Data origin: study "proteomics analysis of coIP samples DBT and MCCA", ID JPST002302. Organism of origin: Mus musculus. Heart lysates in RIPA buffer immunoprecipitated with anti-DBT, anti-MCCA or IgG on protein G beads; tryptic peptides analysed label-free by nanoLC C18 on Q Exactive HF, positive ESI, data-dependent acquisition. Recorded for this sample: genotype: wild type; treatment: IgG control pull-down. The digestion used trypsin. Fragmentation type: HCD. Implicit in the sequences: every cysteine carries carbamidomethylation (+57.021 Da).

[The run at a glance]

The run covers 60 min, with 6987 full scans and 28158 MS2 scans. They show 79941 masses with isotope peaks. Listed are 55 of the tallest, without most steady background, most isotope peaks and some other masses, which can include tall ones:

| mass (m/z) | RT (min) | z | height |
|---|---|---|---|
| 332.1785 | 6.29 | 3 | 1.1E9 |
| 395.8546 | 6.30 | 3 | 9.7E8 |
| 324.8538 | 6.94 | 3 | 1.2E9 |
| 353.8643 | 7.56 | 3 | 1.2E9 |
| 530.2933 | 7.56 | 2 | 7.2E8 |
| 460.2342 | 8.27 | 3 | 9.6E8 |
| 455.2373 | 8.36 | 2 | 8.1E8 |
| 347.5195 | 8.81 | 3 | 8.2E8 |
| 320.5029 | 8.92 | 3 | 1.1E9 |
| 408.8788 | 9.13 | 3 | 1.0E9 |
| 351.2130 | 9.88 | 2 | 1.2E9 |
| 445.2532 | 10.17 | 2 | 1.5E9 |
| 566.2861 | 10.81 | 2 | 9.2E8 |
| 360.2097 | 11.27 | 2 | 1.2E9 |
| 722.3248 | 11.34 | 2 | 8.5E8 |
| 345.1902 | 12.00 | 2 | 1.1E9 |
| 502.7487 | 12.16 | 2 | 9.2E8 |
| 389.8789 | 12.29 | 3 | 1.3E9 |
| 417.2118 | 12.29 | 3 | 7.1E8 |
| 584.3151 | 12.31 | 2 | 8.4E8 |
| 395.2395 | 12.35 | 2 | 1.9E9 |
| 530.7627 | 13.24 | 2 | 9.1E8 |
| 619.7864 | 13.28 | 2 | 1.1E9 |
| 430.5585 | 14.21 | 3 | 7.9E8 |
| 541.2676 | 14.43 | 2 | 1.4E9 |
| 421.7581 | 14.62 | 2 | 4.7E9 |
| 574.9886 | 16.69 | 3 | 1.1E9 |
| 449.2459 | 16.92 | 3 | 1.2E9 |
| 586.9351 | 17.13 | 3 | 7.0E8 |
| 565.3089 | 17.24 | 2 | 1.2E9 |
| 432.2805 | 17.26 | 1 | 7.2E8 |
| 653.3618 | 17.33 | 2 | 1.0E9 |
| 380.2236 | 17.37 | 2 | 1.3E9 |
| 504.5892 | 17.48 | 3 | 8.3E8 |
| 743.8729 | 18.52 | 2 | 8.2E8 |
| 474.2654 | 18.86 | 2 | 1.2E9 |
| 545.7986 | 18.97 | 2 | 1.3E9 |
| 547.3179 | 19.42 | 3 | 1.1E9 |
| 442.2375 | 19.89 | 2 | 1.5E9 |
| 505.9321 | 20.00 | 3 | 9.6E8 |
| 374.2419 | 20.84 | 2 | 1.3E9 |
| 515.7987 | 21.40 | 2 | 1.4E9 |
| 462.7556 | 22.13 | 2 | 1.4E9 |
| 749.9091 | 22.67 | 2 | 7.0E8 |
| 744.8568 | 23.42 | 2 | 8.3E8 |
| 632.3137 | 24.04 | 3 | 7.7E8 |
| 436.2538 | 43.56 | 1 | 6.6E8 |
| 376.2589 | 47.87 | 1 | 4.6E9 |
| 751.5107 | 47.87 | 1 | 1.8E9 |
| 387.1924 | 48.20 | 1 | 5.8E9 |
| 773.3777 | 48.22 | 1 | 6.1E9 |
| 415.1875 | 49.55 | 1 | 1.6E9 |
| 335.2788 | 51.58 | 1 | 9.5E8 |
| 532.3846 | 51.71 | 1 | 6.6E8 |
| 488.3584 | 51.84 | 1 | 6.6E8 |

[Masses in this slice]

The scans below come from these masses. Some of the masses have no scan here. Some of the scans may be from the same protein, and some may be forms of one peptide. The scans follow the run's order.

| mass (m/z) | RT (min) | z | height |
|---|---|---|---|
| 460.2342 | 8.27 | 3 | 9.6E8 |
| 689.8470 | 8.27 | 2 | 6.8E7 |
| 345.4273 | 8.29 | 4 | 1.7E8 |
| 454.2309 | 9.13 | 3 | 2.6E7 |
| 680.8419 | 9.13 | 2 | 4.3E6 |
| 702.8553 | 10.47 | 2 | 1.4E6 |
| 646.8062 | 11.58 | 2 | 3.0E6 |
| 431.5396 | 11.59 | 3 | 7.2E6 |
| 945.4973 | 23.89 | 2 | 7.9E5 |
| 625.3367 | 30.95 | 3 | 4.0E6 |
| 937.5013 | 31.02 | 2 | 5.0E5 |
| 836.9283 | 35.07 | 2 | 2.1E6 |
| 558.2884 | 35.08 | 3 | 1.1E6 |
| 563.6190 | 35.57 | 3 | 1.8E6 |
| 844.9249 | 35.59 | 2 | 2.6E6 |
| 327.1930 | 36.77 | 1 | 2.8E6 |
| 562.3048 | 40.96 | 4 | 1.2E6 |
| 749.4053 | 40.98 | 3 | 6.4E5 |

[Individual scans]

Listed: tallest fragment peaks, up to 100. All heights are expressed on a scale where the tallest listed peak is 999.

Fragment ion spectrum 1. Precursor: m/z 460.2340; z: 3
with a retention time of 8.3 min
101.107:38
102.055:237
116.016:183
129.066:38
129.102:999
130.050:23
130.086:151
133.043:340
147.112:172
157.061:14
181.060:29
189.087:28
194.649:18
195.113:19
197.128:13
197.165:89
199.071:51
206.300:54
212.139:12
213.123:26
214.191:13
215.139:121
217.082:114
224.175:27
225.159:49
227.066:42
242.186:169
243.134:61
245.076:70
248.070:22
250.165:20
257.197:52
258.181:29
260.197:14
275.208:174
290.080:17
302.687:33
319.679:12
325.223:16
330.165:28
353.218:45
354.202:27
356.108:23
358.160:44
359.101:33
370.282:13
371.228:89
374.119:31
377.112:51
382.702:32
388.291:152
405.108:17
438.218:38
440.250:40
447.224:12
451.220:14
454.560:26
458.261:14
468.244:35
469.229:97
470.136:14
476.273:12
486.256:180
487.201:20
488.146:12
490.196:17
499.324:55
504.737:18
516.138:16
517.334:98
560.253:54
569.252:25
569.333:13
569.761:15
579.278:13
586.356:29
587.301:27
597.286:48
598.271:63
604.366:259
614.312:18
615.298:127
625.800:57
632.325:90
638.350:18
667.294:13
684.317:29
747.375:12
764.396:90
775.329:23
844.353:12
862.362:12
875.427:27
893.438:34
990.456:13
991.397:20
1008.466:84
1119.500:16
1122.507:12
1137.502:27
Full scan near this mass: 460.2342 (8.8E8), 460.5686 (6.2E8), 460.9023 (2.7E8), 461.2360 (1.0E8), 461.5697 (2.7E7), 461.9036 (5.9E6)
Peptide call: KLEDECSELKK, probability 99%
Source protein: Myosin-6 (Myh6, Q02566) (or a close relative)
Assigned peaks: 101.11 a1, 102.06 imm. E, 129.10 y1-H2O, 130.09 y1-NH3, 133.04 imm. C(cam), 147.11 y1, 189.09 internal SE-CO, 194.65 y3 2+, 199.07 internal SE-H2O, 214.19 a2, 215.14 internal LE-CO, 217.08 internal SE, 224.18 b2-H2O, 225.16 b2-NH3, 227.07 internal ED-H2O, 242.19 b2, 243.13 internal LE, 245.08 internal ED, 248.07 internal CS, 250.17 y4-H2O 2+, 257.20 y2-H2O, 258.18 y2-NH3, 275.21 y2, 290.08 internal EC, 302.69 y5 2+, 330.17 internal SEL, 353.22 b3-H2O, 354.20 b3-NH3, 356.11 internal EDE-H2O, 358.16 internal LED, 359.10 internal ECS-H2O, 370.28 y3-H2O, 371.23 b3, 374.12 internal EDE, 377.11 internal ECS, 382.70 y6 2+, 388.29 y3, 405.11 internal DEC, 438.22 y7-H2O 2+, 447.22 y7 2+, 454.56 precursor-NH3 3+, 458.26 a4, 468.24 b4-H2O, 469.23 b4-NH3, 486.26 b4, 487.20 b8-H2O 2+, 490.20 internal CSEL, 499.32 y4-H2O, 504.74 y8 2+, 517.33 y4, 560.25 y9-H2O 2+, 569.25 y9 2+, 586.36 y5-H2O, 587.30 a5, 597.29 b5-H2O, 598.27 b5-NH3, 604.37 y5, 615.30 b5, 625.80 y10 2+, 747.38 y6-NH3, 764.40 y6, 775.33 b6, 844.35 b7-H2O, 862.36 b7, 875.43 y7-H2O, 893.44 y7, 990.46 y8-H2O, 991.40 b8, 1008.47 y8, 1119.50 y9-H2O, 1137.50 y9

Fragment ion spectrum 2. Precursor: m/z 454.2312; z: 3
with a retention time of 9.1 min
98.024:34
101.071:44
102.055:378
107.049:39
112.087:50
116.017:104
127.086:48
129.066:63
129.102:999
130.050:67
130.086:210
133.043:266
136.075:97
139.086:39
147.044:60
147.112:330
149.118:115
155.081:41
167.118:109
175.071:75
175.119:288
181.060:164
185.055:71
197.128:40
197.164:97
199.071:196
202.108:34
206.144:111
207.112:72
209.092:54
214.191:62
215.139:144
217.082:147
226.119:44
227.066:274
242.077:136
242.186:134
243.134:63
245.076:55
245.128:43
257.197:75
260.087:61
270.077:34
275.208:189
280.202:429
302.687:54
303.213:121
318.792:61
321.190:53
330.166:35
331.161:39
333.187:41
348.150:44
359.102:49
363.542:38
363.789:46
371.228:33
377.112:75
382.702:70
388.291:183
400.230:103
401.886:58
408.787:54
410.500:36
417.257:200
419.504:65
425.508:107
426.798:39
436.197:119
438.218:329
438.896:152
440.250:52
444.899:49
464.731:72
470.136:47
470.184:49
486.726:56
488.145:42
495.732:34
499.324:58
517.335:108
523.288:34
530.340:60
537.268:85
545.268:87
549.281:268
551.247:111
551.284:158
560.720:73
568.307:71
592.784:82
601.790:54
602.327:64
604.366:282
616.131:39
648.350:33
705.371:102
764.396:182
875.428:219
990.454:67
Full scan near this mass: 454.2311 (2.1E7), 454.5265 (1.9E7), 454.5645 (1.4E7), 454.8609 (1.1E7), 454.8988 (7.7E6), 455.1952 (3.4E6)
Relative to scan 1, the neutral mass is about 18.01 Da lighter. Shared peaks include that scan's y1, y2, y3, y4, y5, y5 2+, y6 and y6 2+. Moved by the same mass, divided by the ion's charge: that scan's y7 to 875.43, y7 2+ to 438.22, y8 to 990.45, y8 2+ to 495.73.
Peptide call: KLEDE(-18.01)CSELKK, probability 85%
Source protein: Myosin-6 (Myh6, Q02566) (or a close relative)
Assigned peaks: 102.06 imm. E, 129.10 y1-H2O, 130.09 y1-NH3, 133.04 imm. C(cam), 147.11 y1, 214.19 a2, 242.19 b2, 257.20 y2-H2O, 275.21 y2, 302.69 y5 2+, 330.17 internal SEL, 359.10 internal E(-18.01)CS, 371.23 b3, 377.11 internal CSE, 382.70 y6 2+, 388.29 y3, 438.22 y7 2+, 486.73 y8-H2O 2+, 488.15 internal E(-18.01)CSE, 495.73 y8 2+, 499.32 y4-H2O, 517.34 y4, 551.25 y9-H2O 2+, 604.37 y5, 764.40 y6, 875.43 y7, 990.45 y8

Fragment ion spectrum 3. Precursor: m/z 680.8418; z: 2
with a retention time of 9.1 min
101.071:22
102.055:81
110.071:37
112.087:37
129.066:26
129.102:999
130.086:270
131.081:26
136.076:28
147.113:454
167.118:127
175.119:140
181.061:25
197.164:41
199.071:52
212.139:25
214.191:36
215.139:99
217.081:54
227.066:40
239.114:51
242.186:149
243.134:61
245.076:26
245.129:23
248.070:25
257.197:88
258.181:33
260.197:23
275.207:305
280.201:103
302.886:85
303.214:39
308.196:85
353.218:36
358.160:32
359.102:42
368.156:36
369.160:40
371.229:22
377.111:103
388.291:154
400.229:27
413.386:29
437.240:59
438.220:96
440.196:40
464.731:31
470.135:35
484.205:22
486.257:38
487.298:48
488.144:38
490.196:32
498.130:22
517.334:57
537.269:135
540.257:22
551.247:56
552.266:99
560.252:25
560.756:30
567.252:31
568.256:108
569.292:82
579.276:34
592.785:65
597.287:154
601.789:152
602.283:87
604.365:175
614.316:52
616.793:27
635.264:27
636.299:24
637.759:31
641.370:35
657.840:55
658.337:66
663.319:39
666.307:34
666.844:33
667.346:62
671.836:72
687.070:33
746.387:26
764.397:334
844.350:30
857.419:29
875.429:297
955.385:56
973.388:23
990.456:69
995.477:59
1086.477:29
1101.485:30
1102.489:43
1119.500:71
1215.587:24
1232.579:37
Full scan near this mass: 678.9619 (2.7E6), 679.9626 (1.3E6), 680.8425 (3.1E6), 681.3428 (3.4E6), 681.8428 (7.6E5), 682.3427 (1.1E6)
Same neutral mass as scan 2, in a different charge state and at about the same time. The peaks in common include scan 2's y2, y3, y4, y5, y6, y7, y7 2+ and y8.
Peptide call: KLEDE(-18.01)CSELKK, probability 90%
Source protein: Myosin-6 (Myh6, Q02566) (or a close relative)
Assigned peaks: 102.06 imm. E, 129.10 y1-H2O, 130.09 y1-NH3, 147.11 y1, 199.07 internal DE(-18.01)-CO, 214.19 a2, 215.14 internal LE-CO, 217.08 internal SE, 227.07 internal DE(-18.01), 242.19 b2, 243.13 internal LE, 245.08 internal ED, 248.07 internal CS, 257.20 y2-H2O, 258.18 y2-NH3, 275.21 y2, 353.22 b3-H2O, 358.16 internal LED, 359.10 internal E(-18.01)CS, 371.23 b3, 377.11 internal CSE, 388.29 y3, 438.22 y7 2+, 486.26 b4, 488.14 internal E(-18.01)CSE, 490.20 internal CSEL, 517.33 y4, 551.25 y9-H2O 2+, 560.25 y9 2+, 560.76 y9 2+ isotope, 569.29 a5, 579.28 b5-H2O, 597.29 b5, 604.37 y5, 616.79 y10 2+, 671.84 precursor-H2O 2+, 746.39 y6-H2O, 764.40 y6, 844.35 b7, 857.42 y7-H2O, 875.43 y7, 955.39 b8-H2O, 973.39 b8, 990.46 y8, 1086.48 b9, 1101.49 y9-H2O, 1119.50 y9, 1232.58 y10

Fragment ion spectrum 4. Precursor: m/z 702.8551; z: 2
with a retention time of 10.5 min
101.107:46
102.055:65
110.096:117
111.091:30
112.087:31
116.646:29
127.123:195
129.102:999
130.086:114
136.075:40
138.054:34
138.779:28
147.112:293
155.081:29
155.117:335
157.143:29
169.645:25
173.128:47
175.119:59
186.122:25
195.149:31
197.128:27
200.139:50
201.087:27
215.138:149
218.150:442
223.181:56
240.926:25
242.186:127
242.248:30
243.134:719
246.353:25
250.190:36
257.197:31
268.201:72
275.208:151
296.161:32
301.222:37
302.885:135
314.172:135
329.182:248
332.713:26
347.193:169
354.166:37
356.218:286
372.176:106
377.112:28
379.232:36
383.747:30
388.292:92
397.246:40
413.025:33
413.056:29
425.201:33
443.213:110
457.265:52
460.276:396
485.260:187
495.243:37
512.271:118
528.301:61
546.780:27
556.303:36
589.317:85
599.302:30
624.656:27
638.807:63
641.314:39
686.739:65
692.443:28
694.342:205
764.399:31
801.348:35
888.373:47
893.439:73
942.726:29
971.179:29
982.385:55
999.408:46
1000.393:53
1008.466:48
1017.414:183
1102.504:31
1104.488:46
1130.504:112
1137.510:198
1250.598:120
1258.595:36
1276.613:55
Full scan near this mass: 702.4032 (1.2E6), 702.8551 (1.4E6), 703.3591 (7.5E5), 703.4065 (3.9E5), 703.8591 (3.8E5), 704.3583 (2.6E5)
Peptide call: not identified

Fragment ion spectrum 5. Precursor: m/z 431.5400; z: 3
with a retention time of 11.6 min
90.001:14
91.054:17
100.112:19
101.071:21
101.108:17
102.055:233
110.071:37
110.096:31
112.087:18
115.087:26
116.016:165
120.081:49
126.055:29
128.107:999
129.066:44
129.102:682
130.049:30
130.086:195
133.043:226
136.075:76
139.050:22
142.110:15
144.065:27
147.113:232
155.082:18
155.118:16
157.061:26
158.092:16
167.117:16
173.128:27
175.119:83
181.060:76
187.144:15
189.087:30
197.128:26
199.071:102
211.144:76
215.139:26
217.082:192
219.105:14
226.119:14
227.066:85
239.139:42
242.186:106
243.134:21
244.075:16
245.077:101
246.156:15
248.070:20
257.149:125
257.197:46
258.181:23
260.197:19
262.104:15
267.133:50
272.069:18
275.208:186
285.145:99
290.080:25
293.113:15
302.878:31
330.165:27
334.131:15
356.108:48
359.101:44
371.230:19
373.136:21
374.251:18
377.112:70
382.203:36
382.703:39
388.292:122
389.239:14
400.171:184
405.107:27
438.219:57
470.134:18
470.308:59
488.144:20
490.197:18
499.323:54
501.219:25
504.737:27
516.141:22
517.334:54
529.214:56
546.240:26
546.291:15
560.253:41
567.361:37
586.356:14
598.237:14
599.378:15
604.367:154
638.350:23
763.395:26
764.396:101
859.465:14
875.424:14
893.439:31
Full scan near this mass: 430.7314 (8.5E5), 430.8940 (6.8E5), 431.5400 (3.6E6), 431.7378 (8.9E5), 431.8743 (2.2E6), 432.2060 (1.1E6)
Compared with scan 1, this peptide measures about 86.08 Da lighter. Recurring here: that scan's y2, y3, y4, y5, y6, y6 2+, y7 and y8 2+. Shifted by that mass: scan 1's b3 to 285.15 (b2 here), b4 to 400.17 (b3 here), b5 to 529.21 (b4 here).
Peptide call: (+42.01)-LEDECSELKK, probability 90%
Source protein: Myosin-6 (Myh6, Q02566) (or a close relative)
Assigned peaks: 101.11 imm. K, 102.06 imm. E, 128.11 a1, 129.10 y1-H2O, 130.09 y1-NH3, 133.04 imm. C(cam), 147.11 y1, 189.09 internal SE-CO, 199.07 internal SE-H2O, 215.14 internal EL-CO, 217.08 internal SE, 227.07 internal ED-H2O, 242.19 internal LK, 243.13 internal EL, 245.08 internal ED, 248.07 internal CS, 257.15 a2, 257.20 y2-H2O, 258.18 y2-NH3, 267.13 b2-H2O, 272.07 internal EC-H2O, 275.21 y2, 285.15 b2, 290.08 internal EC, 330.17 internal SEL, 359.10 internal ECS-H2O, 371.23 internal ELK, 377.11 internal ECS, 382.70 y6 2+, 388.29 y3, 400.17 b3, 405.11 internal DEC, 438.22 y7-H2O 2+, 490.20 internal CSEL, 499.32 y4-H2O, 501.22 a4, 504.74 y8 2+, 517.33 y4, 529.21 b4, 560.25 y9-H2O 2+, 586.36 y5-H2O, 604.37 y5, 764.40 y6, 875.42 y7-H2O, 893.44 y7

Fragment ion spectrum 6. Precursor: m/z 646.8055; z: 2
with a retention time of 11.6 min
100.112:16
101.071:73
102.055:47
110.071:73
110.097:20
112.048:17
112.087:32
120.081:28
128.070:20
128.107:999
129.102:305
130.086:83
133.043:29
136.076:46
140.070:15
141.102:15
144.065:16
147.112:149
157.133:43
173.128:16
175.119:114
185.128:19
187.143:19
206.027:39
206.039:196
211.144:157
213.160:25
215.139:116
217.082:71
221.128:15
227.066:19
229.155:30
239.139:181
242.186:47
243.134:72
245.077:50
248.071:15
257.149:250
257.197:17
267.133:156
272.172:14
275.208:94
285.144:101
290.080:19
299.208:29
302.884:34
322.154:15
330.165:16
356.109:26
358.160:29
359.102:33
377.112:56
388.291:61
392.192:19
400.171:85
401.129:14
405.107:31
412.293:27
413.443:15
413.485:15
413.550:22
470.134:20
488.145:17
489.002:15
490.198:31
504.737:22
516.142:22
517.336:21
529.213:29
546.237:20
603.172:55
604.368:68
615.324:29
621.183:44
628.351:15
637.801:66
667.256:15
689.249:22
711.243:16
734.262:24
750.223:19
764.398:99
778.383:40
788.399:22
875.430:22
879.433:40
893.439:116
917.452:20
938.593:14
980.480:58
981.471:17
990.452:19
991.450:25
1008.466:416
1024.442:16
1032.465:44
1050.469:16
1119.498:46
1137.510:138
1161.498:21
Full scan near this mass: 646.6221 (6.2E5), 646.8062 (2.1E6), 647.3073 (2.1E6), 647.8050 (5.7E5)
Same neutral mass as scan 5, in a different charge state and at about the same time. Recurring here: that scan's y1, y2, y3, y4, y5, y6, y7 and y8 2+.
Peptide call: (+42.01)-LEDECSELKK, probability 75%
Source protein: Myosin-6 (Myh6, Q02566) (or a close relative), if the peptide is right
Assigned peaks: 102.06 imm. E, 128.11 a1, 129.10 y1-H2O, 130.09 y1-NH3, 133.04 imm. C(cam), 147.11 y1, 215.14 internal EL-CO, 217.08 internal SE, 227.07 internal ED-H2O, 242.19 internal LK, 243.13 internal EL, 245.08 internal ED, 248.07 internal CS, 257.15 a2, 257.20 y2-H2O, 267.13 b2-H2O, 275.21 y2, 285.14 b2, 290.08 internal EC, 330.17 internal SEL, 359.10 internal ECS-H2O, 377.11 internal ECS, 388.29 y3, 400.17 b3, 405.11 internal DEC, 490.20 internal CSEL, 504.74 y8 2+, 517.34 y4, 529.21 b4, 604.37 y5, 637.80 precursor-H2O 2+, 689.25 b5, 764.40 y6, 875.43 y7-H2O, 893.44 y7, 990.45 y8-H2O, 1008.47 y8, 1119.50 y9-H2O, 1137.51 y9

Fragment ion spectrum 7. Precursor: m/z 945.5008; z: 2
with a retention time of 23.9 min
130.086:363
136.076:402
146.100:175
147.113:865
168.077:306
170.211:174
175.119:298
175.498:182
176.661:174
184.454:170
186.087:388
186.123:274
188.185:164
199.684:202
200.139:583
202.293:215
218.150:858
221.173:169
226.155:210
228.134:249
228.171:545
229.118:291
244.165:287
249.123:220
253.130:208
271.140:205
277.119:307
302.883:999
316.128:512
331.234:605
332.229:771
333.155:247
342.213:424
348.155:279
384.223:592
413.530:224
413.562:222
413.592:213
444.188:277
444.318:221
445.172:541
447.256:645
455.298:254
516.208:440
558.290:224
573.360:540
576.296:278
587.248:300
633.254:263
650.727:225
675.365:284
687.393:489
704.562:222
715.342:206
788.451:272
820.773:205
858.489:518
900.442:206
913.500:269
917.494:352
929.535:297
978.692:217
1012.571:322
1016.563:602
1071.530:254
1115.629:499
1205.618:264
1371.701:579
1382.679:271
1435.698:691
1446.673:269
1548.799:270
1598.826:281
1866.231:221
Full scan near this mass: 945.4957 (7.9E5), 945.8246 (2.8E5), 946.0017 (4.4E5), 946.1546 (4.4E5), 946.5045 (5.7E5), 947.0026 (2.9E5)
Peptide call: VKNLTEEM(+15.99)AGLDEIIAK, probability 99%
Source protein: Myosin-6 (Myh6, Q02566)
Assigned peaks: 130.09 y1-NH3, 147.11 y1, 200.14 y2-H2O, 218.15 y2, 228.17 b2, 331.23 y3, 342.21 b3, 444.32 y4, 455.30 b4, 573.36 y5, 858.49 y8, 913.50 precursor-CH4SO 2+, 929.54 y9, 1012.57 y10-CH4SO, 1205.62 y11, 1371.70 y13-CH4SO, 1382.68 b13-CH4SO, 1435.70 y13, 1446.67 b13, 1598.83 y15-CH4SO

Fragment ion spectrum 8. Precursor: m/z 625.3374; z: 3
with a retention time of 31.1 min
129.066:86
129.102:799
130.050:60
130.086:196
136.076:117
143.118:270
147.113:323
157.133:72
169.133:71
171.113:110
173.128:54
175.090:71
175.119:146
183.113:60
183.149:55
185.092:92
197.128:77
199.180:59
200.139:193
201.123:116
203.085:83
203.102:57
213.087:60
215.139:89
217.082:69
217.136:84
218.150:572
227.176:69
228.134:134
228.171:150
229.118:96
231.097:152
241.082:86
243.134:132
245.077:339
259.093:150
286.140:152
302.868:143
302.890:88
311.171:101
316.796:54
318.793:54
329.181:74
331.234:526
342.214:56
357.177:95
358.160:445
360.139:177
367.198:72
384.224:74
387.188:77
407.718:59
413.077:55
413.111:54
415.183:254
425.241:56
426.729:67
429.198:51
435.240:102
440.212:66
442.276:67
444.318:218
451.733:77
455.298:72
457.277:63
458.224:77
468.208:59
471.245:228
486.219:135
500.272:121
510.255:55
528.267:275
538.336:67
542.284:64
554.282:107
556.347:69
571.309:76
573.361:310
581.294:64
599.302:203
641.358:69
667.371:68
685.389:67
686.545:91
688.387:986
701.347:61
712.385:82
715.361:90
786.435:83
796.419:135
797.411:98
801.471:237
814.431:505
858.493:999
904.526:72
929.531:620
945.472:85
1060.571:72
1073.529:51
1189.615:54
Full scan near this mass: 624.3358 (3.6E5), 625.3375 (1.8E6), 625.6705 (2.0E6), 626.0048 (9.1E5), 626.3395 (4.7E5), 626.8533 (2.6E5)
Against scan 7, the neutral mass is about 16.00 Da lighter. The peaks in common include scan 7's b4, y1, y2, y3, y4, y5, y8 and y9. Moved by the same mass: scan 7's y11 to 1189.62.
Peptide call: VKNLTEEMAGLDEIIAK, probability 99%
Source protein: Myosin-6 (Myh6, Q02566)
Assigned peaks: 129.07 internal AG, 129.10 y1-H2O, 130.09 y1-NH3, 143.12 internal GL-CO, 147.11 y1, 171.11 internal GL, 175.09 internal MA-CO, 197.13 internal LT-H2O, 199.18 internal II-CO, 200.14 y2-H2O, 201.12 y2-NH3, 203.09 internal MA, 203.10 internal TE-CO, 213.09 internal TE-H2O, 215.14 internal LT, 217.08 internal DE-CO, 218.15 y2, 227.18 internal II, 228.13 internal NL, 228.17 b2, 229.12 internal LD, 231.10 internal TE, 241.08 internal EE-H2O, 243.13 internal EI, 245.08 internal DE, 259.09 internal EE, 286.14 internal GLD, 311.17 internal NLT-H2O, 329.18 internal NLT, 331.23 y3, 342.21 b3, 357.18 internal AGLD, 358.16 internal LDE, 360.14 internal TEE, 407.72 b7 2+, 415.18 internal GLDE, 444.32 y4, 455.30 b4, 457.28 internal KNLT, 458.22 internal NLTE, 471.25 internal LDEI, 528.27 b10-H2O 2+, 538.34 b5-H2O, 556.35 b5, 573.36 y5, 667.37 b6-H2O, 685.39 b6, 688.39 y6, 701.35 y13-H2O 2+, 786.44 a7, 796.42 b7-H2O, 797.41 b7-NH3, 801.47 y7, 814.43 b7, 858.49 y8, 929.53 y9, 945.47 b8, 1060.57 y10, 1073.53 b10, 1189.62 y11

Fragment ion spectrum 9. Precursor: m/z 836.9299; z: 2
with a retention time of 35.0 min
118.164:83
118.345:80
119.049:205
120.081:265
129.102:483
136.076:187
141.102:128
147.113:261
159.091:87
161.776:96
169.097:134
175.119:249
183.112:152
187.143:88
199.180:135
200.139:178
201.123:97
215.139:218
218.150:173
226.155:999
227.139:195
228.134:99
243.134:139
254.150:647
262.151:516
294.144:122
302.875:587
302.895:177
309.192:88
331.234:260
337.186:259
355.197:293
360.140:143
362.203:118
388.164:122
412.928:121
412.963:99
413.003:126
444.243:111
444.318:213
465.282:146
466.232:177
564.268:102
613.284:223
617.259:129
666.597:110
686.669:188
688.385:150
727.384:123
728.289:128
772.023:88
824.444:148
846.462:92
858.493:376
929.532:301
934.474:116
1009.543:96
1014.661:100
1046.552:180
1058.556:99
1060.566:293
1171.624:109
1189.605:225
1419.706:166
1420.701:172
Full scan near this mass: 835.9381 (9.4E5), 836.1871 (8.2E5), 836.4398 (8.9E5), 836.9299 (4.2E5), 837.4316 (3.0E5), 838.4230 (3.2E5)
Compared with scan 8, the neutral mass is about 201.15 Da lighter. Shared peaks include scan 8's y2, y3, y4, y6, y8, y9, y10 and y11. Moved by the same mass: scan 8's b4 to 254.15 (b2 here), b5 to 355.20 (b3 here), b7 to 613.28 (b5 here).
Peptide call: (+26.02)-NLTEEMAGLDEIIAK, probability 90%
Source protein: Myosin-6 (Myh6, Q02566)
Assigned peaks: 129.10 y1-H2O, 147.11 y1, 187.14 internal LT-CO, 200.14 y2-H2O, 201.12 y2-NH3, 215.14 internal LT, 218.15 y2, 226.16 a2, 243.13 internal EI, 254.15 b2, 331.23 y3, 337.19 b3-H2O, 355.20 b3, 360.14 internal TEE, 444.32 y4, 466.23 b4-H2O, 613.28 b5, 688.39 y6, 858.49 y8, 929.53 y9, 1060.57 y10, 1189.61 y11, 1419.71 y13, 1420.70 y13 isotope

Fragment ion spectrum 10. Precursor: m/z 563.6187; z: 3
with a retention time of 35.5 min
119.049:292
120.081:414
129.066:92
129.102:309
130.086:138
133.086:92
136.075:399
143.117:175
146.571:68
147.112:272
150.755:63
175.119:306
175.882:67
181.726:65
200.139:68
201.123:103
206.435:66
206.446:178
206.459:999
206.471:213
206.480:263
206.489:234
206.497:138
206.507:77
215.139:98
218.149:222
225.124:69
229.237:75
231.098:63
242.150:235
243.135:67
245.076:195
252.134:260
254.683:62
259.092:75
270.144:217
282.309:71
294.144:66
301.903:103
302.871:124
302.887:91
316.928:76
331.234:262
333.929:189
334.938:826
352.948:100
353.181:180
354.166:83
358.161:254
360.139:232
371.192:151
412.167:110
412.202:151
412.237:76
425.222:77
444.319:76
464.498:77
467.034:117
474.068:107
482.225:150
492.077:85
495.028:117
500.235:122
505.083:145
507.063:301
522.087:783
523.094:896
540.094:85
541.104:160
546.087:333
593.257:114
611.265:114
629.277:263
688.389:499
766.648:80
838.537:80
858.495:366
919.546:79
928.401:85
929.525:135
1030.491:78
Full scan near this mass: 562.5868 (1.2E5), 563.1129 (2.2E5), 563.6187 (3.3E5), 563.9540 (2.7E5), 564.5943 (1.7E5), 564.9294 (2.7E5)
Relative to scan 9, this peptide measures about 15.99 Da heavier. Recurring here: that scan's y1, y2, y3, y4, y6, y8 and y9. Shifted by that mass: that scan's b2 to 270.14, b3 to 371.19, b5 to 629.28.
Peptide call: (+42.01)-NLTEEMAGLDEIIAK, probability 90%
Source protein: Myosin-6 (Myh6, Q02566)
Assigned peaks: 129.07 a1, 129.10 y1-H2O, 130.09 y1-NH3, 147.11 y1, 200.14 y2-H2O, 201.12 y2-NH3, 218.15 y2, 242.15 a2, 252.13 b2-H2O, 270.14 b2, 331.23 y3, 353.18 b3-H2O, 354.17 b3-NH3, 358.16 internal LDE, 360.14 internal TEE, 371.19 b3, 444.32 y4, 482.23 b4-H2O, 500.24 b4, 611.27 b5-H2O, 629.28 b5, 688.39 y6, 858.50 y8, 929.53 y9

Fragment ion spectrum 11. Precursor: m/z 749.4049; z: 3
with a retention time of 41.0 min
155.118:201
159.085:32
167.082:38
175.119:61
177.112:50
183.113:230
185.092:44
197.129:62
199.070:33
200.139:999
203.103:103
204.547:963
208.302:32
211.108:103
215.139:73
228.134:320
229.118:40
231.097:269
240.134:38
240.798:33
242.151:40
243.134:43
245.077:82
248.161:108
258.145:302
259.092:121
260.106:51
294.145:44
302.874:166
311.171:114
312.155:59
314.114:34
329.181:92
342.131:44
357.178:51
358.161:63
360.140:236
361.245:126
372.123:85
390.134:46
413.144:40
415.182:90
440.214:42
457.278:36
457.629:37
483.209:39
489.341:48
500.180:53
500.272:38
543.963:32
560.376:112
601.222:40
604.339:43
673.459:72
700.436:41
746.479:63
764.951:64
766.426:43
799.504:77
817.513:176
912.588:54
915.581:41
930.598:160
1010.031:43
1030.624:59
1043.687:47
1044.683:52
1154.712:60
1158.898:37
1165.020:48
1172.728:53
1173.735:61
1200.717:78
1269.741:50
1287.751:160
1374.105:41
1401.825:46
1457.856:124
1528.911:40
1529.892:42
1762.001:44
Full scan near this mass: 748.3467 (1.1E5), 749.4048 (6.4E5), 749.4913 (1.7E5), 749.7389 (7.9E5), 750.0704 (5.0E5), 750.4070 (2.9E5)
Peptide call: NLTEEMAGLDEIIAKLTKEK, probability 99%
Source protein: Myosin-6 (Myh6, Q02566)
Assigned peaks: 200.14 a2, 211.11 b2-NH3, 228.13 b2, 242.15 internal AGL, 258.15 y2-H2O, 260.11 internal MAG, 311.17 b3-H2O, 312.16 b3-NH3, 329.18 b3, 342.13 internal TEE-H2O, 357.18 internal AGLD, 358.16 internal LDE, 360.14 internal TEE, 372.12 internal EEM-H2O, 390.13 internal EEM, 415.18 internal GLDE, 440.21 b4-H2O, 746.48 y6, 764.95 y14 2+, 799.50 y7-H2O, 817.51 y7, 912.59 y8-H2O, 930.60 y8, 1010.03 y18 2+, 1043.69 y9, 1044.68 y9 isotope, 1154.71 y10-H2O, 1172.73 y10, 1173.74 y10 isotope, 1269.74 y11-H2O, 1287.75 y11, 1457.86 y13, 1528.91 y14

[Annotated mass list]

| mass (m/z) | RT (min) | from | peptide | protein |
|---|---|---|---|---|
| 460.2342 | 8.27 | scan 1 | KLEDECSELKK | Myh6 (or a close relative) |
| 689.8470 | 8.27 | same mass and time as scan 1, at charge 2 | KLEDECSELKK | Myh6 (or a close relative) |
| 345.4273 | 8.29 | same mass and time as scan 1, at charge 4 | KLEDECSELKK | Myh6 (or a close relative) |
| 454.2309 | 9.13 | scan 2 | KLEDE(-18.01)CSELKK | Myh6 (or a close relative) |
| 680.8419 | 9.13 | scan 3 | KLEDE(-18.01)CSELKK | Myh6 (or a close relative) |
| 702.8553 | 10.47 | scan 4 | unknown | - |
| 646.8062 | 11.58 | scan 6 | (+42.01)-LEDECSELKK (uncertain) | Myh6 (or a close relative), if the peptide is right |
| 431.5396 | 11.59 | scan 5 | (+42.01)-LEDECSELKK | Myh6 (or a close relative) |
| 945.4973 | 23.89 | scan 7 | VKNLTEEM(+15.99)AGLDEIIAK | Myh6 |
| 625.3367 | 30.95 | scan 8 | VKNLTEEMAGLDEIIAK | Myh6 |
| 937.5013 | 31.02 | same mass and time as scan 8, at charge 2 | VKNLTEEMAGLDEIIAK | Myh6 |
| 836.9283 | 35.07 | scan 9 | (+26.02)-NLTEEMAGLDEIIAK | Myh6 |
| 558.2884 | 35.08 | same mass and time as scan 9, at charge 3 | (+26.02)-NLTEEMAGLDEIIAK | Myh6 |
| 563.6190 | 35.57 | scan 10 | (+42.01)-NLTEEMAGLDEIIAK | Myh6 |
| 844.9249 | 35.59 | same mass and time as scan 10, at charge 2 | (+42.01)-NLTEEMAGLDEIIAK | Myh6 |
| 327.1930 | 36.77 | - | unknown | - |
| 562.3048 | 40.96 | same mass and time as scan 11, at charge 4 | NLTEEMAGLDEIIAKLTKEK | Myh6 |
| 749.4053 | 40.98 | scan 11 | NLTEEMAGLDEIIAKLTKEK | Myh6 |

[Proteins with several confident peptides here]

- Scans 1, 2, 3, 5, 7, 8, 9, 10 and 11: 5 peptides of Myosin-6 (Myh6, Q02566). These scans cover residues 944-954 and 977-998 of its 1938 residues. 2 of the peptides could also come from a close relative. Scan 6 may belong here too.